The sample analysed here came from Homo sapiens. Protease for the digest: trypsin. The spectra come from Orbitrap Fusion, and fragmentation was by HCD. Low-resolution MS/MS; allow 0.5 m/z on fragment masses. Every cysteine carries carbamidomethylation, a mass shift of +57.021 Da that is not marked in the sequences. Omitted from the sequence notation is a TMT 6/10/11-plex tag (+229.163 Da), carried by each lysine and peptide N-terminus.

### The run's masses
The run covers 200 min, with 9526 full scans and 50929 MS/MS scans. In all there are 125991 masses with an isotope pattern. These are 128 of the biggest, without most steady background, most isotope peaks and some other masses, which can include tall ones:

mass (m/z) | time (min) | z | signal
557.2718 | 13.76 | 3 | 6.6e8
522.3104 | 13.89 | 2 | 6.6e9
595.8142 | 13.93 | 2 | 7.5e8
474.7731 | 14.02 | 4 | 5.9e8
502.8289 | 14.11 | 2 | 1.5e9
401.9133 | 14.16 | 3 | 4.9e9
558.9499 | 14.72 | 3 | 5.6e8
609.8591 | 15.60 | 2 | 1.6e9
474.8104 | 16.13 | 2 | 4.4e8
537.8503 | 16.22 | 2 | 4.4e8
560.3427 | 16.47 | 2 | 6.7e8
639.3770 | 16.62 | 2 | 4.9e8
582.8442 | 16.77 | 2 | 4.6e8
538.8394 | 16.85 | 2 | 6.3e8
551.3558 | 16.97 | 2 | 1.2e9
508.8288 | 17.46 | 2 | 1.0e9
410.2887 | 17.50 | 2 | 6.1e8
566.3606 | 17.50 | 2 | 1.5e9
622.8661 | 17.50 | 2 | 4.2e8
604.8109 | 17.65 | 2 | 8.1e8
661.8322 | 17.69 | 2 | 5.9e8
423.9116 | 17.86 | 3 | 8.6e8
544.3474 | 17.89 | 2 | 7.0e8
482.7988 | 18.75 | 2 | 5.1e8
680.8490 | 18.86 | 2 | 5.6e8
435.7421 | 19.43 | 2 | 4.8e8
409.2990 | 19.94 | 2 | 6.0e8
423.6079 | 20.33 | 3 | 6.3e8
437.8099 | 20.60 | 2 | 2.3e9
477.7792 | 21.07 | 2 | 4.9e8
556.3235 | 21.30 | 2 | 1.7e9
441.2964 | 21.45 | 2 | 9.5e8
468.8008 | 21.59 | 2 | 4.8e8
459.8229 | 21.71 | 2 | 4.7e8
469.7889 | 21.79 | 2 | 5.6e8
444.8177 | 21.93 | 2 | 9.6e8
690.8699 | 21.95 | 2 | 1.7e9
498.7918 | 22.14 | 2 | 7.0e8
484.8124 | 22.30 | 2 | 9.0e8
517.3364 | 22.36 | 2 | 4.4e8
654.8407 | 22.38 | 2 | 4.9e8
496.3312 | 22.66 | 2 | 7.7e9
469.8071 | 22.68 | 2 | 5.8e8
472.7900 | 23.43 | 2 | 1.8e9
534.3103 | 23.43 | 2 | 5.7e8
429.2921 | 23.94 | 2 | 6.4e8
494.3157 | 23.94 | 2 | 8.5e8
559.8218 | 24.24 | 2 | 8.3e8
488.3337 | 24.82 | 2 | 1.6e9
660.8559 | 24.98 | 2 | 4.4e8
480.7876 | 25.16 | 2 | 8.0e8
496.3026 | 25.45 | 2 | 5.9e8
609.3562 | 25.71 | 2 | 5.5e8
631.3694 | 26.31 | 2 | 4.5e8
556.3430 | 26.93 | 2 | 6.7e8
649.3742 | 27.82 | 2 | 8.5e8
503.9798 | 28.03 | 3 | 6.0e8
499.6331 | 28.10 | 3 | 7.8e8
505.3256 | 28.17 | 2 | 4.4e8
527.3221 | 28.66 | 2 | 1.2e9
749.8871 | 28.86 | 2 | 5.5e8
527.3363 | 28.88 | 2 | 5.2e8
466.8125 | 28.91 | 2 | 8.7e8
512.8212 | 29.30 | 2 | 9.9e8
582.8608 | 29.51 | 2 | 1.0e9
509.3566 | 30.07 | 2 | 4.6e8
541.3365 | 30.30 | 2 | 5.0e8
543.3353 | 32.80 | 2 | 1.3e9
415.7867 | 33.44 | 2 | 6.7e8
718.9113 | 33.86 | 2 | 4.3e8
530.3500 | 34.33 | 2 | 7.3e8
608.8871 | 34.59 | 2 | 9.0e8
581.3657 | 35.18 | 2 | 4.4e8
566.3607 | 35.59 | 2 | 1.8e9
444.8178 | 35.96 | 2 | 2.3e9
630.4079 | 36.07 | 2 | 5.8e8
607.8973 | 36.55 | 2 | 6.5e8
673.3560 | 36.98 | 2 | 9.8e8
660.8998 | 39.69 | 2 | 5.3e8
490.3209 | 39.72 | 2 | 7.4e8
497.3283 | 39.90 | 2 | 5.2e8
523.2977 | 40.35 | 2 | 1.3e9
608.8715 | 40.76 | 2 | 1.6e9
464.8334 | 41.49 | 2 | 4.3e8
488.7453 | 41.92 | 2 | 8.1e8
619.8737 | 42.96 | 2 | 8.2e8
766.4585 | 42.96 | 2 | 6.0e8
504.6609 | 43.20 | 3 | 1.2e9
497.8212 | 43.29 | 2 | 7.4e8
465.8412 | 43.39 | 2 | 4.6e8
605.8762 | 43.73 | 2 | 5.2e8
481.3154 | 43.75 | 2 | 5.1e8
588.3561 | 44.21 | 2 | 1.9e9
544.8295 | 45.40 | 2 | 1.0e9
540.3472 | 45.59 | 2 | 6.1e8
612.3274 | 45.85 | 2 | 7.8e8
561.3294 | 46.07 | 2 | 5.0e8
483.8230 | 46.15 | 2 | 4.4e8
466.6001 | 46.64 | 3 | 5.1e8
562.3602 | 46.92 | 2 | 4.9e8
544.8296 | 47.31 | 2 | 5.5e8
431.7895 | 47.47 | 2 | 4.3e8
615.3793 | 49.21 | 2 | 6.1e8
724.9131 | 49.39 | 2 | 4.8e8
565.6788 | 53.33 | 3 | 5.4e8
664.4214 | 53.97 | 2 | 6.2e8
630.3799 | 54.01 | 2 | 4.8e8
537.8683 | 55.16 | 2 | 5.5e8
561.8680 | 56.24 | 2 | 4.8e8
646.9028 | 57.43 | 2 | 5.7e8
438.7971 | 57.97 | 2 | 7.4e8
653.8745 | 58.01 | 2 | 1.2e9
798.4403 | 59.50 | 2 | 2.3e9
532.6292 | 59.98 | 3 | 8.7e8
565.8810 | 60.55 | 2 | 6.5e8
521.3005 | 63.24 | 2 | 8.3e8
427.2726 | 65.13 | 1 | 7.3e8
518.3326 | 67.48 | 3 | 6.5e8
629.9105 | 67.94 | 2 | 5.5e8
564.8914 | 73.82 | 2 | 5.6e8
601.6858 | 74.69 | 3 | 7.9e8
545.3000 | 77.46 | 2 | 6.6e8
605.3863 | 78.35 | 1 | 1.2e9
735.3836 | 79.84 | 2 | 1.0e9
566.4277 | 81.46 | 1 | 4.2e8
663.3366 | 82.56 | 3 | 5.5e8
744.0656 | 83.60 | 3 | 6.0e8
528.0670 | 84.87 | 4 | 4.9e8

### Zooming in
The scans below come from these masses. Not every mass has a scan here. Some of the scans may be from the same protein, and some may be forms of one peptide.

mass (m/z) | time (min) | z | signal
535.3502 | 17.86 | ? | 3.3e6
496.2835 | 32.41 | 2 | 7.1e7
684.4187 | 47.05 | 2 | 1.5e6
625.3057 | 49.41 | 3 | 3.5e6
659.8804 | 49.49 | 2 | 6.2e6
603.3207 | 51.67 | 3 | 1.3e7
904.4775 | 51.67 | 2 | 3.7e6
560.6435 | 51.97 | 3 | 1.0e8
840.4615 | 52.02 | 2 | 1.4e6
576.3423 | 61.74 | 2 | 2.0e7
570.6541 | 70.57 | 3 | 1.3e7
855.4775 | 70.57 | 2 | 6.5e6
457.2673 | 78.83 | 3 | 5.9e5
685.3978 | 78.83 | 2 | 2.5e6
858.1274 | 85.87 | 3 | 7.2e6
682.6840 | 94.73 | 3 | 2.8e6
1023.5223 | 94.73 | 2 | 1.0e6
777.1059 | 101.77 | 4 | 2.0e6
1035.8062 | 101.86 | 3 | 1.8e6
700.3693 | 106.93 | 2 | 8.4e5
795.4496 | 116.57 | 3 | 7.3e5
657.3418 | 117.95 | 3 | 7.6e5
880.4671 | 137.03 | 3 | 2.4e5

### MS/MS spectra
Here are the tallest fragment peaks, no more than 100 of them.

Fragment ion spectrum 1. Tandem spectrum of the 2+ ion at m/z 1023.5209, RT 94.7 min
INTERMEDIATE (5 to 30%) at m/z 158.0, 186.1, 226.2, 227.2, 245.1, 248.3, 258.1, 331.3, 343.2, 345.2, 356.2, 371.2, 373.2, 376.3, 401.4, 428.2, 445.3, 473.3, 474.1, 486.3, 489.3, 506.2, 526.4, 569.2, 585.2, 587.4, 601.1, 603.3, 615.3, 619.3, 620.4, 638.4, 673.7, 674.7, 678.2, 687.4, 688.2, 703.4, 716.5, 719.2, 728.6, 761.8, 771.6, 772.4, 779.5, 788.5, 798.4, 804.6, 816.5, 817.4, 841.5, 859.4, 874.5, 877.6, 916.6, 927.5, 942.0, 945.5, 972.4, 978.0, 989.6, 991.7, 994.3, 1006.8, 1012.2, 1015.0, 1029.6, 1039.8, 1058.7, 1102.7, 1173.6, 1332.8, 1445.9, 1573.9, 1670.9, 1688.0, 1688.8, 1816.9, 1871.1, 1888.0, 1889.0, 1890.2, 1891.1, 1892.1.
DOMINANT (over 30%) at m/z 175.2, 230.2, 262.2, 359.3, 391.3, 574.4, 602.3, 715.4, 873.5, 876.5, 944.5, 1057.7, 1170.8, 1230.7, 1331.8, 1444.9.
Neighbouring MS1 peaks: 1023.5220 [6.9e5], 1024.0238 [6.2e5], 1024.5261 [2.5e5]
Hits:
  ENEITGALLPCLDESR - very strong
Source protein: Deoxynucleoside triphosphate triphosphohydrolase SAMHD1 (SAMHD1, Q9Y3Z3)
Fragment matches: y1 175.2; y2 262.2; a1 331.3; b1 359.3; y3-18 373.2; y3 391.3; a2 445.3; b2 473.3; y4-17 489.3; y4 506.2; a3 574.4; y10(2+) 587.4; b3 602.3; b3 13C 603.3; y5 619.3; a4 687.4; b4 715.4; b4 13C 716.5; y6 779.5; a5 788.5; b5-18 798.4; b5 816.5; b5 13C 817.4; y7-17 859.4; b6 873.5; b6 13C 874.5; y7 876.5; y7 13C 877.6; a7 916.6; b7-17 927.5; b7 944.5; b7 13C 945.5; y8 989.6; a8 1029.6; b8 1057.7; b8 13C 1058.7; y9 1102.7; b9 1170.8; y10 1173.6; y11 1230.7; y12 1331.8; y12 13C 1332.8; y13 1444.9; y13 13C 1445.9; y14 1573.9; y15-17 1670.9; y15 1688.0; y15 13C 1688.8

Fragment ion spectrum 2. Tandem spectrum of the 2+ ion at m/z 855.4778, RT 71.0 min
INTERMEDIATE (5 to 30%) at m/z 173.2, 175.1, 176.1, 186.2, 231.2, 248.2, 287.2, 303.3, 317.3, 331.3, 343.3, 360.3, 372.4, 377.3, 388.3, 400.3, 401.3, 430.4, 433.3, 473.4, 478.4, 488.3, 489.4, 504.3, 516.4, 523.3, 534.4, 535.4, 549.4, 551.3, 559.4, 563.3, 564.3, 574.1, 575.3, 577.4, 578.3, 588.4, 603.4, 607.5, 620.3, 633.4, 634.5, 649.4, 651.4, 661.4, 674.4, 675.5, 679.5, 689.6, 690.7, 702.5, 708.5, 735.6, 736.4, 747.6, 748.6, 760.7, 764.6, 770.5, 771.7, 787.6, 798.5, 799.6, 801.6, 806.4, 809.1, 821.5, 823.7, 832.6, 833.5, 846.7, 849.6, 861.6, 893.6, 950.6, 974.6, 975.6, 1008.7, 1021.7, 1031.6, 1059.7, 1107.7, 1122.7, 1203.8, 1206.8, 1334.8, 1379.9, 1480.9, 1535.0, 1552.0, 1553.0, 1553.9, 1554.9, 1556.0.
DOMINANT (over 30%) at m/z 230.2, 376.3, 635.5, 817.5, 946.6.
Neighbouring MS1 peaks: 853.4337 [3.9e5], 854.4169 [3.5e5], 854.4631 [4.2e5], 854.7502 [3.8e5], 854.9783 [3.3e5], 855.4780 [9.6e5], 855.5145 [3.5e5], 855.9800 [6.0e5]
Hits:
  TGQSVDELFQK - very strong
Source protein: Ras-related protein Rab-24 (RAB24, Q969Q5)
Fragment matches: a1 303.3; b1 331.3; a2 360.3; y1 376.3; y1 13C 377.3; b2 388.3; a3 488.3; y2 504.3; b3 516.4; b4 603.4; y3-18 633.4; y3-17 634.5; y3 651.4; y10(2+) 690.7; b5 702.5; y4-17 747.6; y4 764.6; b6 817.5; precursor-18(2+) 846.7; y5 893.6; b7 946.6; y6 1008.7; a8 1031.6; b8 1059.7; y7 1107.7; b9 1206.8; b10 1334.8; y10 1379.9

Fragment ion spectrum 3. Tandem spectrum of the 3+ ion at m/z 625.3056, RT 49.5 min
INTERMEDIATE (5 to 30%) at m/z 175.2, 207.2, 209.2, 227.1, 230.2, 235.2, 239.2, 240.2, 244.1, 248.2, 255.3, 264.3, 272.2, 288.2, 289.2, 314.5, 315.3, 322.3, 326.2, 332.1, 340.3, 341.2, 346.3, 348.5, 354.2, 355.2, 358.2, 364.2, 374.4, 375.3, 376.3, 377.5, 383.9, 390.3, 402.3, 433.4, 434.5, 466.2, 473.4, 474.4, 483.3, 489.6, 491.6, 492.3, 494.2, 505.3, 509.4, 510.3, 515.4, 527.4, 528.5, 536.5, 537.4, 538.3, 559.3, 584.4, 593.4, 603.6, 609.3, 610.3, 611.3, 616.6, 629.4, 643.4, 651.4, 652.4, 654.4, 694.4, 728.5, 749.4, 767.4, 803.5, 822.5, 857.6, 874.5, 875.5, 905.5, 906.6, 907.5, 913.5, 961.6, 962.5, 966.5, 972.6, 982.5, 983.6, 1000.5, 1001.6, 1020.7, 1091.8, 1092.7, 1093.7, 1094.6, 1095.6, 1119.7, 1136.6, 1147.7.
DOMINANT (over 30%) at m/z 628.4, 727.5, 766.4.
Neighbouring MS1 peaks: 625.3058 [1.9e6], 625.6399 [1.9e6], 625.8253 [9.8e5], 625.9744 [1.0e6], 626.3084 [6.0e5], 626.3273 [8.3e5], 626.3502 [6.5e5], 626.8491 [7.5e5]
Hits:
  GSYNDFSFVTHTNR - very strong
Source protein: Phosphatidylserine decarboxylase proenzyme, mitochondrial (PISD, Q9UG56)
Fragment matches: y1 175.2; y2-17 272.2; y2 289.2; a2 346.3; b2 374.4; b2 13C 375.3; y3 390.3; a3 or y4-18 509.4; y4 527.4; y4 13C 528.5; b3 537.4; b3 13C 538.3; y5-18 610.3; y5-18 13C 611.3; y5 628.4; y5 13C 629.4; b4 651.4; b4 13C 652.4; y6 727.5; y6 13C 728.5; b5-17 749.4; b5 766.4; b5 13C 767.4; y7 874.5; y7 13C 875.5; b6 913.5; y8 961.6; y8 13C 962.5; b7-18 982.5; b7-18 13C 983.6; b7 1000.5; b7 13C 1001.6; b8 1147.7

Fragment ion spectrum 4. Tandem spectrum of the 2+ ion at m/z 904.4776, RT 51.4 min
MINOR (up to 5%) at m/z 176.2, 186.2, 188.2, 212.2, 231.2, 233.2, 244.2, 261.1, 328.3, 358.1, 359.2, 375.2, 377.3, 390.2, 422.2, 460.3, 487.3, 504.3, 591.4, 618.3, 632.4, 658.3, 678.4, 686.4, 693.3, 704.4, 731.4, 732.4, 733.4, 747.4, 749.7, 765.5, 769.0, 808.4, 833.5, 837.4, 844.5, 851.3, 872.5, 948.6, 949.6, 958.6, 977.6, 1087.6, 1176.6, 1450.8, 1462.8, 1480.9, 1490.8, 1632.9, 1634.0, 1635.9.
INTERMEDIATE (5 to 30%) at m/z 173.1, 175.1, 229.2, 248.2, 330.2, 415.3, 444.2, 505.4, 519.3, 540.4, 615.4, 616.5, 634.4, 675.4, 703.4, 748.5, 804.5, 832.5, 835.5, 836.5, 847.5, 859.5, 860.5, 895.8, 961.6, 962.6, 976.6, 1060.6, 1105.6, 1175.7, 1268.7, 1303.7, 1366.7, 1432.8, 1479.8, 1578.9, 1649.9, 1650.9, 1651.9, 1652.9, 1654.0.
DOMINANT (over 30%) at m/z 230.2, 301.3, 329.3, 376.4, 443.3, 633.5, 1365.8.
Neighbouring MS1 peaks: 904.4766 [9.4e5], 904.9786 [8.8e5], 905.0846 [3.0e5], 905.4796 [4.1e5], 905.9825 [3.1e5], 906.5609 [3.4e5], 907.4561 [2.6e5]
Hits:
  VNPYEEVDQEK - very strong
Source protein: Mitochondrial genome maintenance exonuclease 1 (MGME1, Q9BQP7)
Fragment matches: a1 301.3; b1 329.3; y1 376.4; y1 13C 377.3; a2 415.3; b2 443.3; b2 13C 444.2; y2-18 487.3; y2 505.4; b3 540.4; y3-18 615.4; y3-17 616.5; y3 633.5; y3 13C 634.4; a4 675.4; b4-17 686.4; b4 703.4; b4 13C 704.4; y4 748.5; a5 804.5; b5 832.5; b5 13C 833.5; y5 847.5; precursor-18(2+) 895.8; y6-18 958.6; b6 961.6; b6 13C 962.6; y6 976.6; y6 13C 977.6; b7 1060.6; y7-18 1087.6; y7 1105.6; b8 1175.7; b8 13C 1176.6; y8 1268.7; b9 1303.7; y9 1365.8; y9 13C 1366.7; b10 1432.8; y10-17 1462.8; y10 1479.8; y10 13C 1480.9

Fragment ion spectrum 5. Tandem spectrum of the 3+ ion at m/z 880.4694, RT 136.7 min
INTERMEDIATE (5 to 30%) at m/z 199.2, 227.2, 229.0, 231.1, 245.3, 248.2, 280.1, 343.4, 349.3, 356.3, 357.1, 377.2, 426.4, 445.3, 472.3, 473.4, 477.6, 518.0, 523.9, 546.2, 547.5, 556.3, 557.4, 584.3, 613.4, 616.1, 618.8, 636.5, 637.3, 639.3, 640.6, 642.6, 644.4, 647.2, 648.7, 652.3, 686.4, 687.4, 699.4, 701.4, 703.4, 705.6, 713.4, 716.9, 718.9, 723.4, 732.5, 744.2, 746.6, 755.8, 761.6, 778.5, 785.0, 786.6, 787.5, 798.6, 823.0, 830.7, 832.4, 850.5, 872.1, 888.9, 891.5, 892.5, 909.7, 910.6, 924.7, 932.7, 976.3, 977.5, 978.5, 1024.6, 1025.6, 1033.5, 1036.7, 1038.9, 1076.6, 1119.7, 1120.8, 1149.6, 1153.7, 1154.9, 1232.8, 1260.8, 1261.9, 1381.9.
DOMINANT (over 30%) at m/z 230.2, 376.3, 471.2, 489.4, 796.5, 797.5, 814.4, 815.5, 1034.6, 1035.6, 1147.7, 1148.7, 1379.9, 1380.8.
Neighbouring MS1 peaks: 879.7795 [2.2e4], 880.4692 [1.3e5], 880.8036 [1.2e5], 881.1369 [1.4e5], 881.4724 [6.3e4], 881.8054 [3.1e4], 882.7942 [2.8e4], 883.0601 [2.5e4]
Hits:
  PVMEQYGLIPEEDICFIK - very strong
Source protein: Deoxynucleoside triphosphate triphosphohydrolase SAMHD1 (SAMHD1, Q9Y3Z3)
Fragment matches: y2(2+) 245.3; y1 376.3; y1 13C 377.2; b2 426.4; y2 489.4; b3 557.4; y3 636.5; y3 13C 637.3; b4 686.4; b4 13C 687.4; b11(2+) 744.2; y4-18 778.5; y4 796.5; y4 13C 797.5; b5 814.4; b5 13C 815.5; y5-18 891.5; y5 909.7; y5 13C 910.6; b6 or y14(2+) 977.5; y6 1024.6; b7 1034.6; b7 13C 1035.6; a8 1119.7; b8 1147.7; b8 13C 1148.7; y7 1153.7; y7 13C 1154.9; a9 1232.8; b9 1260.8; y9 1379.9

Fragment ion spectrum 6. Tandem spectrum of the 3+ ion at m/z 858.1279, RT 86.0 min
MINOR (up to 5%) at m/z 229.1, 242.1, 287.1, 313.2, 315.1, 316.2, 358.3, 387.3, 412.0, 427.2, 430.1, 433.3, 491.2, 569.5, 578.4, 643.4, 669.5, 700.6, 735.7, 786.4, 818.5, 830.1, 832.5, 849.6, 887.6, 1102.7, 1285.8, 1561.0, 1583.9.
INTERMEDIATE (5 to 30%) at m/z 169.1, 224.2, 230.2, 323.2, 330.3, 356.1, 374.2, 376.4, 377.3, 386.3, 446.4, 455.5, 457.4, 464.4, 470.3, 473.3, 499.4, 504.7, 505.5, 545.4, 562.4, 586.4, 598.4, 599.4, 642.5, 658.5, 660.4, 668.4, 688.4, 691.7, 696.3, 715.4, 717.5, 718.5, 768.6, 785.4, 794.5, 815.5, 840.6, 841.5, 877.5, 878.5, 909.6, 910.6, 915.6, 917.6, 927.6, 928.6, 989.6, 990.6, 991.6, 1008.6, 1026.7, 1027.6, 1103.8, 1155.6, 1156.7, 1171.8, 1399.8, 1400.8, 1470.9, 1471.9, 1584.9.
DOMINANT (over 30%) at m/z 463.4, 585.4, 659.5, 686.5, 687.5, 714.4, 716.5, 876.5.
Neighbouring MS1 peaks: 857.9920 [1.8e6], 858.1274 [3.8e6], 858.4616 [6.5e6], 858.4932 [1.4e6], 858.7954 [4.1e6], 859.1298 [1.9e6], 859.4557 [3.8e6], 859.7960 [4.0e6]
Hits:
  GVAQTPGSVEEDALLCGPVSK - very strong
Source protein: Mitochondrial genome maintenance exonuclease 1 (MGME1, Q9BQP7)
Fragment matches: b1 287.1; y4(2+) 330.3; y1 376.4; y1 13C 377.3; b2 386.3; y2-17 446.4; b3 457.4; y2 463.4; y2 13C 464.4; y3-17 545.4; y3 562.4; b10-18(2+) 569.5; b4 585.4; b4 13C 586.4; y4-17 642.5; y4-17 13C 643.4; a5 658.5; y4 659.5; y4 13C 660.4; b5-18 668.4; b5 686.5; b5 13C 687.5; b12-18(2+) 691.7; y5 716.5; y5 13C 717.5; b7 840.6; y6 876.5; y6 13C 877.5; b8-18 909.6; b8 927.6; b8 13C 928.6; y7 989.6; y7 13C 990.6; b9-18 1008.6; b9 1026.7; b9 13C 1027.6; y8 1102.7; b10 1155.6; b10 13C 1156.7; b12 1399.8; b12 13C 1400.8; b13 1470.9; b14 1583.9

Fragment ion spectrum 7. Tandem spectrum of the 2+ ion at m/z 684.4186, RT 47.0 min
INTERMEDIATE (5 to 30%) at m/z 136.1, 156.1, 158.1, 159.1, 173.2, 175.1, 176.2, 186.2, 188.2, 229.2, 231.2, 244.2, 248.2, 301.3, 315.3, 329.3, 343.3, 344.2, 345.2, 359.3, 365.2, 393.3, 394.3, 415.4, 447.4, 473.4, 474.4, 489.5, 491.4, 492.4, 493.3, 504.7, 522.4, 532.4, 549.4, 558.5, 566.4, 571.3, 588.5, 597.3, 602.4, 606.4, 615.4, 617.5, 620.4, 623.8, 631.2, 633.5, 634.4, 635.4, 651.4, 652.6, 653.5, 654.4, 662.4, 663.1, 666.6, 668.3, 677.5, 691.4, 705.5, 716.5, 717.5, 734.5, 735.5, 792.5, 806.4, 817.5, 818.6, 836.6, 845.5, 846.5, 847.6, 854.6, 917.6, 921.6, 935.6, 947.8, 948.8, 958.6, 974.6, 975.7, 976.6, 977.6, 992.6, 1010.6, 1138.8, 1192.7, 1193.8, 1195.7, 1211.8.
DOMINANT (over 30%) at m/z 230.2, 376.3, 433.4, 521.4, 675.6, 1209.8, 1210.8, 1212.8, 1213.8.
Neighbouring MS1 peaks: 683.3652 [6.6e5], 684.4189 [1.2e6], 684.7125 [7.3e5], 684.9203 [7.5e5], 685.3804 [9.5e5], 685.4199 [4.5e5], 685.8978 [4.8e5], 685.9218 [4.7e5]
Hits:
  YQLTTVGK - very strong
Source protein: Coatomer subunit alpha (COPA, P53621)
Fragment matches: imm. Y 136.1; a1 365.2; y1 376.3; b1 393.3; b1 13C 394.3; y2 433.4; a2 493.3; b2 521.4; b2 13C 522.4; y3 532.4; a3 606.4; y4-18 615.4; b3-17 617.5; y4 633.5; b3 634.4; b3 13C 635.4; precursor-18(2+) 675.6; y5-18 716.5; b4-18 or y5-17 717.5; y5 734.5; b4 735.5; b5-18 818.6; b5 836.6; y6 847.6; b6-18 917.6; b6 935.6; y7-17 958.6; b7-18 974.6; y7 975.7; y7 13C 976.6; b7 992.6

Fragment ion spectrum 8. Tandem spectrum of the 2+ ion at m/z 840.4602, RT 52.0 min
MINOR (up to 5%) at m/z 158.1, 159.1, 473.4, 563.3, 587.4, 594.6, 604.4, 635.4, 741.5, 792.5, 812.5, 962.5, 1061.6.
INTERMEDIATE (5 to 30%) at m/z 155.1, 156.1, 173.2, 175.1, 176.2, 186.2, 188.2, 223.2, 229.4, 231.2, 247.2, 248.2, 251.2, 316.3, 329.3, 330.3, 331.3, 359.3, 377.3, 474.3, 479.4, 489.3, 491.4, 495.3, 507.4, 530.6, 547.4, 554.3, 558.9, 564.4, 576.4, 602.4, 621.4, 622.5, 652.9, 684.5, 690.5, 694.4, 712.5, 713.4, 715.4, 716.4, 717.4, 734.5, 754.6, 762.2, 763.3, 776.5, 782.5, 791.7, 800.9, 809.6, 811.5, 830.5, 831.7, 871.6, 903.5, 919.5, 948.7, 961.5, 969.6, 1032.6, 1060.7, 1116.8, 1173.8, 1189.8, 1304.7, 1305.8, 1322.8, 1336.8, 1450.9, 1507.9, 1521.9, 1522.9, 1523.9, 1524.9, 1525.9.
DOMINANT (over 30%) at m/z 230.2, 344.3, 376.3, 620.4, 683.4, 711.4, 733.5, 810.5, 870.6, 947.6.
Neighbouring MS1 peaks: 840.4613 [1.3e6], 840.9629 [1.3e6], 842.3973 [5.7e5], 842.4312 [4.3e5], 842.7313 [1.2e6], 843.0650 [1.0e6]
Hits:
  NYGFVHIEDK - very strong
Source protein: RNA-binding protein 4 (RBM4, Q9BWF3) (or a close relative)
Fragment matches: a1 316.3; b1 344.3; y1-17 359.3; y1 376.3; y1 13C 377.3; y2-18 473.4; a2 479.4; b2-18 489.3; y2 491.4; b2 507.4; b3-17 547.4; y7(2+) 558.9; b3 564.4; y8(2+) 587.4; y3-18 602.4; y3 620.4; y3 13C 621.4; a4 683.4; b4-17 694.4; b4 711.4; b4 13C 712.5; y4-18 715.4; y4-17 716.4; y4 733.5; y4 13C 734.5; a5 782.5; b5 810.5; b5 13C 811.5; precursor-18(2+) 831.7; y5 870.6; y5 13C 871.6; a6 919.5; b6 947.6; b6 13C 948.7; y6 969.6; b7 1060.7; b7 13C 1061.6; y7 1116.8; y8 1173.8; b8 1189.8; b9 1304.7; b9 13C 1305.8; y9 1336.8

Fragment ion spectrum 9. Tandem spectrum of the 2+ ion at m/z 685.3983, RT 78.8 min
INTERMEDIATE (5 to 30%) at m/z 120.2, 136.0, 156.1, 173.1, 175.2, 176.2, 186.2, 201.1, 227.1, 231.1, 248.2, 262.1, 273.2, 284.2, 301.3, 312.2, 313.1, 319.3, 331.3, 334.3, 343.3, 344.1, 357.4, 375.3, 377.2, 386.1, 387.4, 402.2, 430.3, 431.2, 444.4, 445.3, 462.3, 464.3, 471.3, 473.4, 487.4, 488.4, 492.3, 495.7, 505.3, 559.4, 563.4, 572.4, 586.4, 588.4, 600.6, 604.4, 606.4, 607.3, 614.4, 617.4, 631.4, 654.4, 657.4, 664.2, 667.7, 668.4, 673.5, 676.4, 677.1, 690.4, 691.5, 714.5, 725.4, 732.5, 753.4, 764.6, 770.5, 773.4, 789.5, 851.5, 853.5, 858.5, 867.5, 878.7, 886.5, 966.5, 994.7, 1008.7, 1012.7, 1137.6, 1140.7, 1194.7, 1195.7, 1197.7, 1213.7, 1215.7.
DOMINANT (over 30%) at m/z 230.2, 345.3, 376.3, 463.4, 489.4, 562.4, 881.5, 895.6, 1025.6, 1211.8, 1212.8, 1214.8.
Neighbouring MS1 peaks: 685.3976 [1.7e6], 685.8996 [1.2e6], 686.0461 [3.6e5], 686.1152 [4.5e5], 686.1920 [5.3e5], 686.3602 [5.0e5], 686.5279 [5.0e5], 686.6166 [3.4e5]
Hits:
  DFNFQLK - very strong
Source protein: Phosphatidylserine decarboxylase proenzyme, mitochondrial (PISD, Q9UG56)
Fragment matches: imm. F 120.2; b1 345.3; y1 376.3; y1 13C 377.2; y2 489.4; b2 492.3; b3-18 588.4; b3 606.4; b3 13C 607.3; y3 617.4; b4 753.4; y4 764.6; y5 878.7; b5 881.5; a6 966.5; b6 994.7; y6-17 1008.7; y6 1025.6

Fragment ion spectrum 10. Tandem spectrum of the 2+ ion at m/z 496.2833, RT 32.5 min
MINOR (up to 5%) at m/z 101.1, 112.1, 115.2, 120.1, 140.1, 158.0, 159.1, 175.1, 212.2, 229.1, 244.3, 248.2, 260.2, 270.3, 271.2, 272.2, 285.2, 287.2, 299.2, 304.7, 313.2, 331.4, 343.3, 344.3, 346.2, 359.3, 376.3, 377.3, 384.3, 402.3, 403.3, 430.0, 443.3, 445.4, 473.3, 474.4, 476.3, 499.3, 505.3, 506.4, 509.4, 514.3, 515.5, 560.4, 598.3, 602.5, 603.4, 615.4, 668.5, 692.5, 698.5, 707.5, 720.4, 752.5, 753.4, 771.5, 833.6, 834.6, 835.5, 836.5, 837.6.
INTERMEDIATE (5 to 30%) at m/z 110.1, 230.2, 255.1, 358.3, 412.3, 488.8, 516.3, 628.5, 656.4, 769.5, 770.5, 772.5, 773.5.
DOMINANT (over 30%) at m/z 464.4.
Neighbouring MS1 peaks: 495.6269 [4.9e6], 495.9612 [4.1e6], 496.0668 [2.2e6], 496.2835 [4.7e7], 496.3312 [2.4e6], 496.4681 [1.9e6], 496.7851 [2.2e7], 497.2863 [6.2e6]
Hits: unidentified

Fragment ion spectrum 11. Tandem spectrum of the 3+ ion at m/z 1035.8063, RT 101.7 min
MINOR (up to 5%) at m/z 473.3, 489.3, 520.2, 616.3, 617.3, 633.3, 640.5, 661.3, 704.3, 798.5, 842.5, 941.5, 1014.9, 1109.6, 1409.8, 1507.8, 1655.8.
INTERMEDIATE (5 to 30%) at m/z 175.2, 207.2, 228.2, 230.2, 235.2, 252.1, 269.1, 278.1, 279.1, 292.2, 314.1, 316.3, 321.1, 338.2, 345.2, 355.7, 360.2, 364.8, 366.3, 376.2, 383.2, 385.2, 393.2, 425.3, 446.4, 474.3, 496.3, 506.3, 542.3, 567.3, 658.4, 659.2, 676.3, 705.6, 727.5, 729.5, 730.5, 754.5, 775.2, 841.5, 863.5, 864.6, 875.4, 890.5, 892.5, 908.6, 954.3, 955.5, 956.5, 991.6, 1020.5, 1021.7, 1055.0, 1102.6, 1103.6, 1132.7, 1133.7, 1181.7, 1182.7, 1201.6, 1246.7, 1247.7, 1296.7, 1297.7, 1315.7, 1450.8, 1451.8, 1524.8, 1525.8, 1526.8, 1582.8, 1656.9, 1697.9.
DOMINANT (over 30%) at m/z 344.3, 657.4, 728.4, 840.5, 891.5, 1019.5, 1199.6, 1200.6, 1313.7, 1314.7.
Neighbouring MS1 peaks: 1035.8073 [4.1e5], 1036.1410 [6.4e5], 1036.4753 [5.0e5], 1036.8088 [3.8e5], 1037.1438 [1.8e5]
Hits:
  NPTDAYQLNYDMHNPFDICAASYR - very strong
Source protein: Coatomer subunit alpha (COPA, P53621)
Fragment matches: y1 175.2; a1 316.3; y2 338.2; b1 344.3; y3 425.3; b6(2+) 446.4; y4 496.3; b3 542.3; y5 567.3; b4 657.4; b4 13C 658.4; y6 727.5; b5 728.4; b5 13C 729.5; y7 840.5; y7 13C 841.5; a6 863.5; b6 891.5; b6 13C 892.5; y8 955.5; y8 13C 956.5; a7 991.6; b7 1019.5; b7 13C 1020.5; y9 1102.6; b8 1132.7; y10-17 1182.7; y10 1199.6; y10 13C 1200.6; b9 1246.7; b9 13C 1247.7; y11-17 or b20-18(2+) 1296.7; y11 1313.7; y11 13C 1314.7; b10 1409.8; y12 1450.8; y12 13C 1451.8; b11-17 1507.8; b11 1524.8; b12 1655.8

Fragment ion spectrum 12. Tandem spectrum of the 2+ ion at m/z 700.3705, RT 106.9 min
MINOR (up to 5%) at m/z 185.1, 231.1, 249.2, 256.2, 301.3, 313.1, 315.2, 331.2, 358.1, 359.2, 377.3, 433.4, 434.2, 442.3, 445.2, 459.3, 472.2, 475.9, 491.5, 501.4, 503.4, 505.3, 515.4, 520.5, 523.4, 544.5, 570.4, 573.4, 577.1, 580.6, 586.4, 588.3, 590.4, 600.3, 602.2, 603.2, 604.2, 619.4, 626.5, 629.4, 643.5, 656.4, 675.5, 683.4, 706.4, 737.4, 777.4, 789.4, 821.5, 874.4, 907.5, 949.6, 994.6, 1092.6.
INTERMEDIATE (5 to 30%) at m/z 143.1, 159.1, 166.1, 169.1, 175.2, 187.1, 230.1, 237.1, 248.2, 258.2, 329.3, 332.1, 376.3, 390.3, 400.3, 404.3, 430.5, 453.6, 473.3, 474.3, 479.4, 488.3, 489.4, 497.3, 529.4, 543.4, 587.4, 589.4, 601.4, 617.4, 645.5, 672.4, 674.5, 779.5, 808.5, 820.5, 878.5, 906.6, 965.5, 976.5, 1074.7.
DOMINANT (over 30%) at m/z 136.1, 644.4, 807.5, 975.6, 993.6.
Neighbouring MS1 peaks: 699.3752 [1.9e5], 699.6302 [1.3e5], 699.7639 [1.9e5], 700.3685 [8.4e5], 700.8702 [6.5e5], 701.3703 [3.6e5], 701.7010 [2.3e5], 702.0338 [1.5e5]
Hits:
  VAEDYVSVAAF - very strong
Source protein: Ras-related protein Rab-24 (RAB24, Q969Q5)
Fragment matches: imm. Y 136.1; y1 166.1; y2 237.1; a1 301.3; b1 329.3; b2 400.3; a3 501.4; b3 529.4; b4-18 626.5; b4 644.4; b4 13C 645.5; a5 779.5; b5-18 789.4; b5 807.5; b5 13C 808.5; b6 906.6; b6 13C 907.5; b7-18 975.6; b7-18 13C 976.5; b7 993.6; b7 13C 994.6; b8 1092.6

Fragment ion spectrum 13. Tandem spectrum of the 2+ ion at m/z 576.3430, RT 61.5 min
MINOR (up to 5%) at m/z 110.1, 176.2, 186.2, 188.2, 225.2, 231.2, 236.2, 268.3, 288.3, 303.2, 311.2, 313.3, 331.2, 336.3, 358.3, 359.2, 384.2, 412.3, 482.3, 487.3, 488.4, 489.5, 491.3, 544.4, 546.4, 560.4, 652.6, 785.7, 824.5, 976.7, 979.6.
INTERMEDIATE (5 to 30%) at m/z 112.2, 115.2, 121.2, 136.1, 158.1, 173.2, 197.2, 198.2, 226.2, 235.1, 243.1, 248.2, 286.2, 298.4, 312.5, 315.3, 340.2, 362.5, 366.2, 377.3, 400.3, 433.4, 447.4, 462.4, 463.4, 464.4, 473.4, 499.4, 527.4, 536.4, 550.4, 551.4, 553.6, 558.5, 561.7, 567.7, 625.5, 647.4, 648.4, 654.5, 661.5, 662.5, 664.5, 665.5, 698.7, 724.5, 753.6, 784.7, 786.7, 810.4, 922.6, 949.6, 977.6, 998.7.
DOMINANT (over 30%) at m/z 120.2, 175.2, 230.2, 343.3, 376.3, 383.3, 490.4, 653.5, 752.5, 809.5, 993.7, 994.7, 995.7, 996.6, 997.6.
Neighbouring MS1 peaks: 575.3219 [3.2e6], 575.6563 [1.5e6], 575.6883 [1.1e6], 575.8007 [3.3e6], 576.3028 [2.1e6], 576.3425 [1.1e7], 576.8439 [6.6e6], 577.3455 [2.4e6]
Hits:
  LFYVPQR - very strong
Source protein: ATP-binding cassette sub-family D member 3 (ABCD3, P28288)
Fragment matches: imm. F 120.2; imm. Y 136.1; y1 175.2; y2-17 286.2; y2 303.2; a1 315.3; b1 343.3; y3-17 383.3; y3-17 13C 384.2; y3 400.3; a2 462.4; y4-17 482.3; b2 490.4; b2 13C 491.3; y4 499.4; precursor-18(2+) 567.7; a3 625.5; b3 653.5; b3 13C 654.5; y5 662.5; a4 724.5; b4 752.5; b4 13C 753.6; y6 809.5; y6 13C 810.4; a6 949.6; b6 977.6

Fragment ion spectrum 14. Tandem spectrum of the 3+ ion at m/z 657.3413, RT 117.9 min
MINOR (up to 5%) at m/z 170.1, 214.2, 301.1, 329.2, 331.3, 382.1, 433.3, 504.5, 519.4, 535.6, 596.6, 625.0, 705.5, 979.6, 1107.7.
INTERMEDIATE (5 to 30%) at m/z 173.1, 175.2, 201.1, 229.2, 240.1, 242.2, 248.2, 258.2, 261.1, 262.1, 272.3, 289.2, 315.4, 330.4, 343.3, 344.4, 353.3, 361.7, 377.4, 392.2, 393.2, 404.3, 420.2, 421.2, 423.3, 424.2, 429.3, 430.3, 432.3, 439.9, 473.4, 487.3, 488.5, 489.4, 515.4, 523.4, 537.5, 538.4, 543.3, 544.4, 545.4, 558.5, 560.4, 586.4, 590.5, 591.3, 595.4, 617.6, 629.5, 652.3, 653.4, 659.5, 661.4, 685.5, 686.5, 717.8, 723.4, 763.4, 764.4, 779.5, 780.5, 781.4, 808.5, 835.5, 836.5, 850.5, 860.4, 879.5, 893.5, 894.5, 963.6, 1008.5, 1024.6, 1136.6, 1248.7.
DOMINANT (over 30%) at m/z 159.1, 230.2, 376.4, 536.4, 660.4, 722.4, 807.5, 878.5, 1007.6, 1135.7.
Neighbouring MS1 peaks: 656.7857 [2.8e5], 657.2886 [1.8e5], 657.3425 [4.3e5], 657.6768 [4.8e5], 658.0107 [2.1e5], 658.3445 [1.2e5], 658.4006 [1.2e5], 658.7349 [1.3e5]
Hits:
  SDLDFAEQLWCK - very strong
Source protein: Protein zwilch homolog (ZWILCH, Q9H900)
Fragment matches: imm. W 159.1; a1 289.2; y3(2+) 361.7; y1 376.4; y1 13C 377.4; a2 404.3; b2 432.3; b2 13C 433.3; b6(2+) 439.9; y2-17 519.4; y2 536.4; y2 13C 537.5; b9(2+) 625.0; b4 660.4; b4 13C 661.4; y3-17 705.5; y3 722.4; y3 13C 723.4; a5 779.5; b5 807.5; b5 13C 808.5; y4 835.5; y4 13C 836.5; b6 878.5; b6 13C 879.5; y5 963.6; b7 1007.6; b7 13C 1008.5; b8 1135.7; b8 13C 1136.6; b9 1248.7

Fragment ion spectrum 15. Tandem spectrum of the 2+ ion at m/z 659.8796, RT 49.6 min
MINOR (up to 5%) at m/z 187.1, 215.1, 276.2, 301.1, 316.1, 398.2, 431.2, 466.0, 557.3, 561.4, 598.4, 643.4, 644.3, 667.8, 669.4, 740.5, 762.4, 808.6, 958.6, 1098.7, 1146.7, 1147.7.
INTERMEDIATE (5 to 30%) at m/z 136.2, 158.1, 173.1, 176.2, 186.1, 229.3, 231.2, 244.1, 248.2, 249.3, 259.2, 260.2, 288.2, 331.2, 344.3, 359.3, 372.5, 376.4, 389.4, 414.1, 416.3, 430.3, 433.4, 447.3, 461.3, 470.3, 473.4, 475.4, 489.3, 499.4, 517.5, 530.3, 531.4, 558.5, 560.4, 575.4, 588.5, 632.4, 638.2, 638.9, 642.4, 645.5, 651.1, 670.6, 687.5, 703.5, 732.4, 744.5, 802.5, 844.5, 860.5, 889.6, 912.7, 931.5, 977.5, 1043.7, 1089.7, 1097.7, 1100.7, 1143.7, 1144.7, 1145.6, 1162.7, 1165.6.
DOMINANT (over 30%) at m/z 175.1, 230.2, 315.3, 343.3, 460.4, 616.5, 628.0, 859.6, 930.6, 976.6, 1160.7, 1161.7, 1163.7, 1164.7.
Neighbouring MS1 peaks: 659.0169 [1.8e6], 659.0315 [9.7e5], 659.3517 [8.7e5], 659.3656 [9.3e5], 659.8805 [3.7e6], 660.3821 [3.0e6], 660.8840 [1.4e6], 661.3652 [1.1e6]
Hits:
  LSSVAGDALTR - very strong
Source protein: Stalled ribosome sensor GCN1 (GCN1, Q92616)
Fragment matches: y1-17 158.1; y1 175.1; y2-17 259.2; y2 276.2; y5(2+) 288.2; a1 315.3; b1 343.3; y3 389.4; b2 430.3; b2 13C 431.2; y4 460.4; y4 13C 461.3; b3-18 499.4; b3 517.5; y5-18 557.3; y5 575.4; a4 588.5; b4-18 598.4; b4 616.5; y6 632.4; precursor-18(2+) 651.1; b5 687.5; y7 703.5; b6 744.5; y8 802.5; b7 859.6; b7 13C 860.5; y9 889.6; b8 930.6; b8 13C 931.5; y10-18 958.6; y10 976.6; y10 13C 977.5; b9 1043.7

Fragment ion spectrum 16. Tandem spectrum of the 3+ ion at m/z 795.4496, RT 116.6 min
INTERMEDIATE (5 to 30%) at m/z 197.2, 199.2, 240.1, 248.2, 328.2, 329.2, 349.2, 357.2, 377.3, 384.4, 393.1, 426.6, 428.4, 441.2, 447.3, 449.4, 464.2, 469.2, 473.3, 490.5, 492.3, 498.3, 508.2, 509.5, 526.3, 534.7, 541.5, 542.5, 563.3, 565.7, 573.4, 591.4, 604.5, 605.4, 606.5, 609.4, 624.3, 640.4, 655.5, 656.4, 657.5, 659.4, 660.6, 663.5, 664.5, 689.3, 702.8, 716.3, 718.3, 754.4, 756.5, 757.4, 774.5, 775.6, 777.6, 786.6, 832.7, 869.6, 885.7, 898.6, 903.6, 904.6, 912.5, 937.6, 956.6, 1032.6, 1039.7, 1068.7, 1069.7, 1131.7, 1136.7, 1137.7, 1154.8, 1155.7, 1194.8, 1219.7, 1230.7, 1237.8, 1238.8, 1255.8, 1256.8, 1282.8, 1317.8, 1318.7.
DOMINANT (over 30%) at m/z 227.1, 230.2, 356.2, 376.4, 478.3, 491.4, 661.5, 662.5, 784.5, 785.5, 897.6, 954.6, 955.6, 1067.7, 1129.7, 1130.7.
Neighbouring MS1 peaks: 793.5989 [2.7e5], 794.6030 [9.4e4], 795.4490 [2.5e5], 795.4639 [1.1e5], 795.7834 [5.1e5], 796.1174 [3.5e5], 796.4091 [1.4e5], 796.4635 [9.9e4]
Hits:
  PTLNELGISTPEELGLDK - very strong
Source protein: Cytochrome c oxidase subunit 5A, mitochondrial (COX5A, P20674)
Fragment matches: y1 376.4; y1 13C 377.3; b2 428.4; y2-18 473.3; y2 491.4; y2 13C 492.3; b3 541.5; b3 13C 542.5; y3 604.5; y3 13C 605.4; b4 655.5; b4 13C 656.4; y10(2+) 659.4; y4 661.5; y4 13C 662.5; y5-18 or a5 756.5; y5 774.5; y5 13C 775.6; b5 784.5; b5 13C 785.5; a6 869.6; b6 897.6; b6 13C 898.6; y6 903.6; y6 13C 904.6; b7-17 937.6; b7 954.6; b7 13C 955.6; y7 1032.6; a8 1039.7; b8 1067.7; b8 13C 1068.7; y8 1129.7; b9 1154.8; b9 13C 1155.7; y9 1230.7; b10-18 1237.8; b10-18 13C 1238.8; b10 1255.8; y10 1317.8; y10 13C 1318.7

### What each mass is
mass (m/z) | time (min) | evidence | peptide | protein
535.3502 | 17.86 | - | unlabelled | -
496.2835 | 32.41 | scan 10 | unlabelled | -
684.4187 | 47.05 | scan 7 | YQLTTVGK | COPA
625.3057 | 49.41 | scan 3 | GSYNDFSFVTHTNR | PISD
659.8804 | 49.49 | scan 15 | LSSVAGDALTR | GCN1
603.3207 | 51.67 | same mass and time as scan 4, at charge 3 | VNPYEEVDQEK | MGME1
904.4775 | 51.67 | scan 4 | VNPYEEVDQEK | MGME1
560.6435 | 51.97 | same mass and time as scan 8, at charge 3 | NYGFVHIEDK | RBM4 (or a close relative)
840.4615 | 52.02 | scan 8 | NYGFVHIEDK | RBM4 (or a close relative)
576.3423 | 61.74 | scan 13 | LFYVPQR | ABCD3
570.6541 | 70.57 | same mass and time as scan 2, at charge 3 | TGQSVDELFQK | RAB24
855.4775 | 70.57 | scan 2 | TGQSVDELFQK | RAB24
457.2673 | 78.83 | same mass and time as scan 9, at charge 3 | DFNFQLK | PISD
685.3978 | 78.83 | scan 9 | DFNFQLK | PISD
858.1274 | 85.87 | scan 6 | GVAQTPGSVEEDALLCGPVSK | MGME1
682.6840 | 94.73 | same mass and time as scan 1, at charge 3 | ENEITGALLPCLDESR | SAMHD1
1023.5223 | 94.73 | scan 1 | ENEITGALLPCLDESR | SAMHD1
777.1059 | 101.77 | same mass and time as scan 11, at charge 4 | NPTDAYQLNYDMHNPFDICAASYR | COPA
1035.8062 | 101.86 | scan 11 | NPTDAYQLNYDMHNPFDICAASYR | COPA
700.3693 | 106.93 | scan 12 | VAEDYVSVAAF | RAB24
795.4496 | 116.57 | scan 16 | PTLNELGISTPEELGLDK | COX5A
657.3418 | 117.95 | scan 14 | SDLDFAEQLWCK | ZWILCH
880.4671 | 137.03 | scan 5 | PVMEQYGLIPEEDICFIK | SAMHD1

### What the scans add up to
- Scans 1 and 5: 2 peptides of Deoxynucleoside triphosphate triphosphohydrolase SAMHD1 (SAMHD1, Q9Y3Z3). These scans cover residues 70-85 and 252-269 of its 626 residues.
- Scans 2 and 12: 2 peptides of Ras-related protein Rab-24 (RAB24, Q969Q5). These scans cover residues 157-178 of its 203 residues.
- Scans 3 and 9: 2 peptides of Phosphatidylserine decarboxylase proenzyme, mitochondrial (PISD, Q9UG56). These scans cover residues 347-360 and 389-395 of its 409 residues.
- Scans 4 and 6: 2 peptides of Mitochondrial genome maintenance exonuclease 1 (MGME1, Q9BQP7). These scans cover residues 41-51 and 64-84 of its 344 residues.
- Scans 7 and 11: 2 peptides of Coatomer subunit alpha (COPA, P53621). These scans cover residues 1014-1021 and 1151-1174 of its 1224 residues.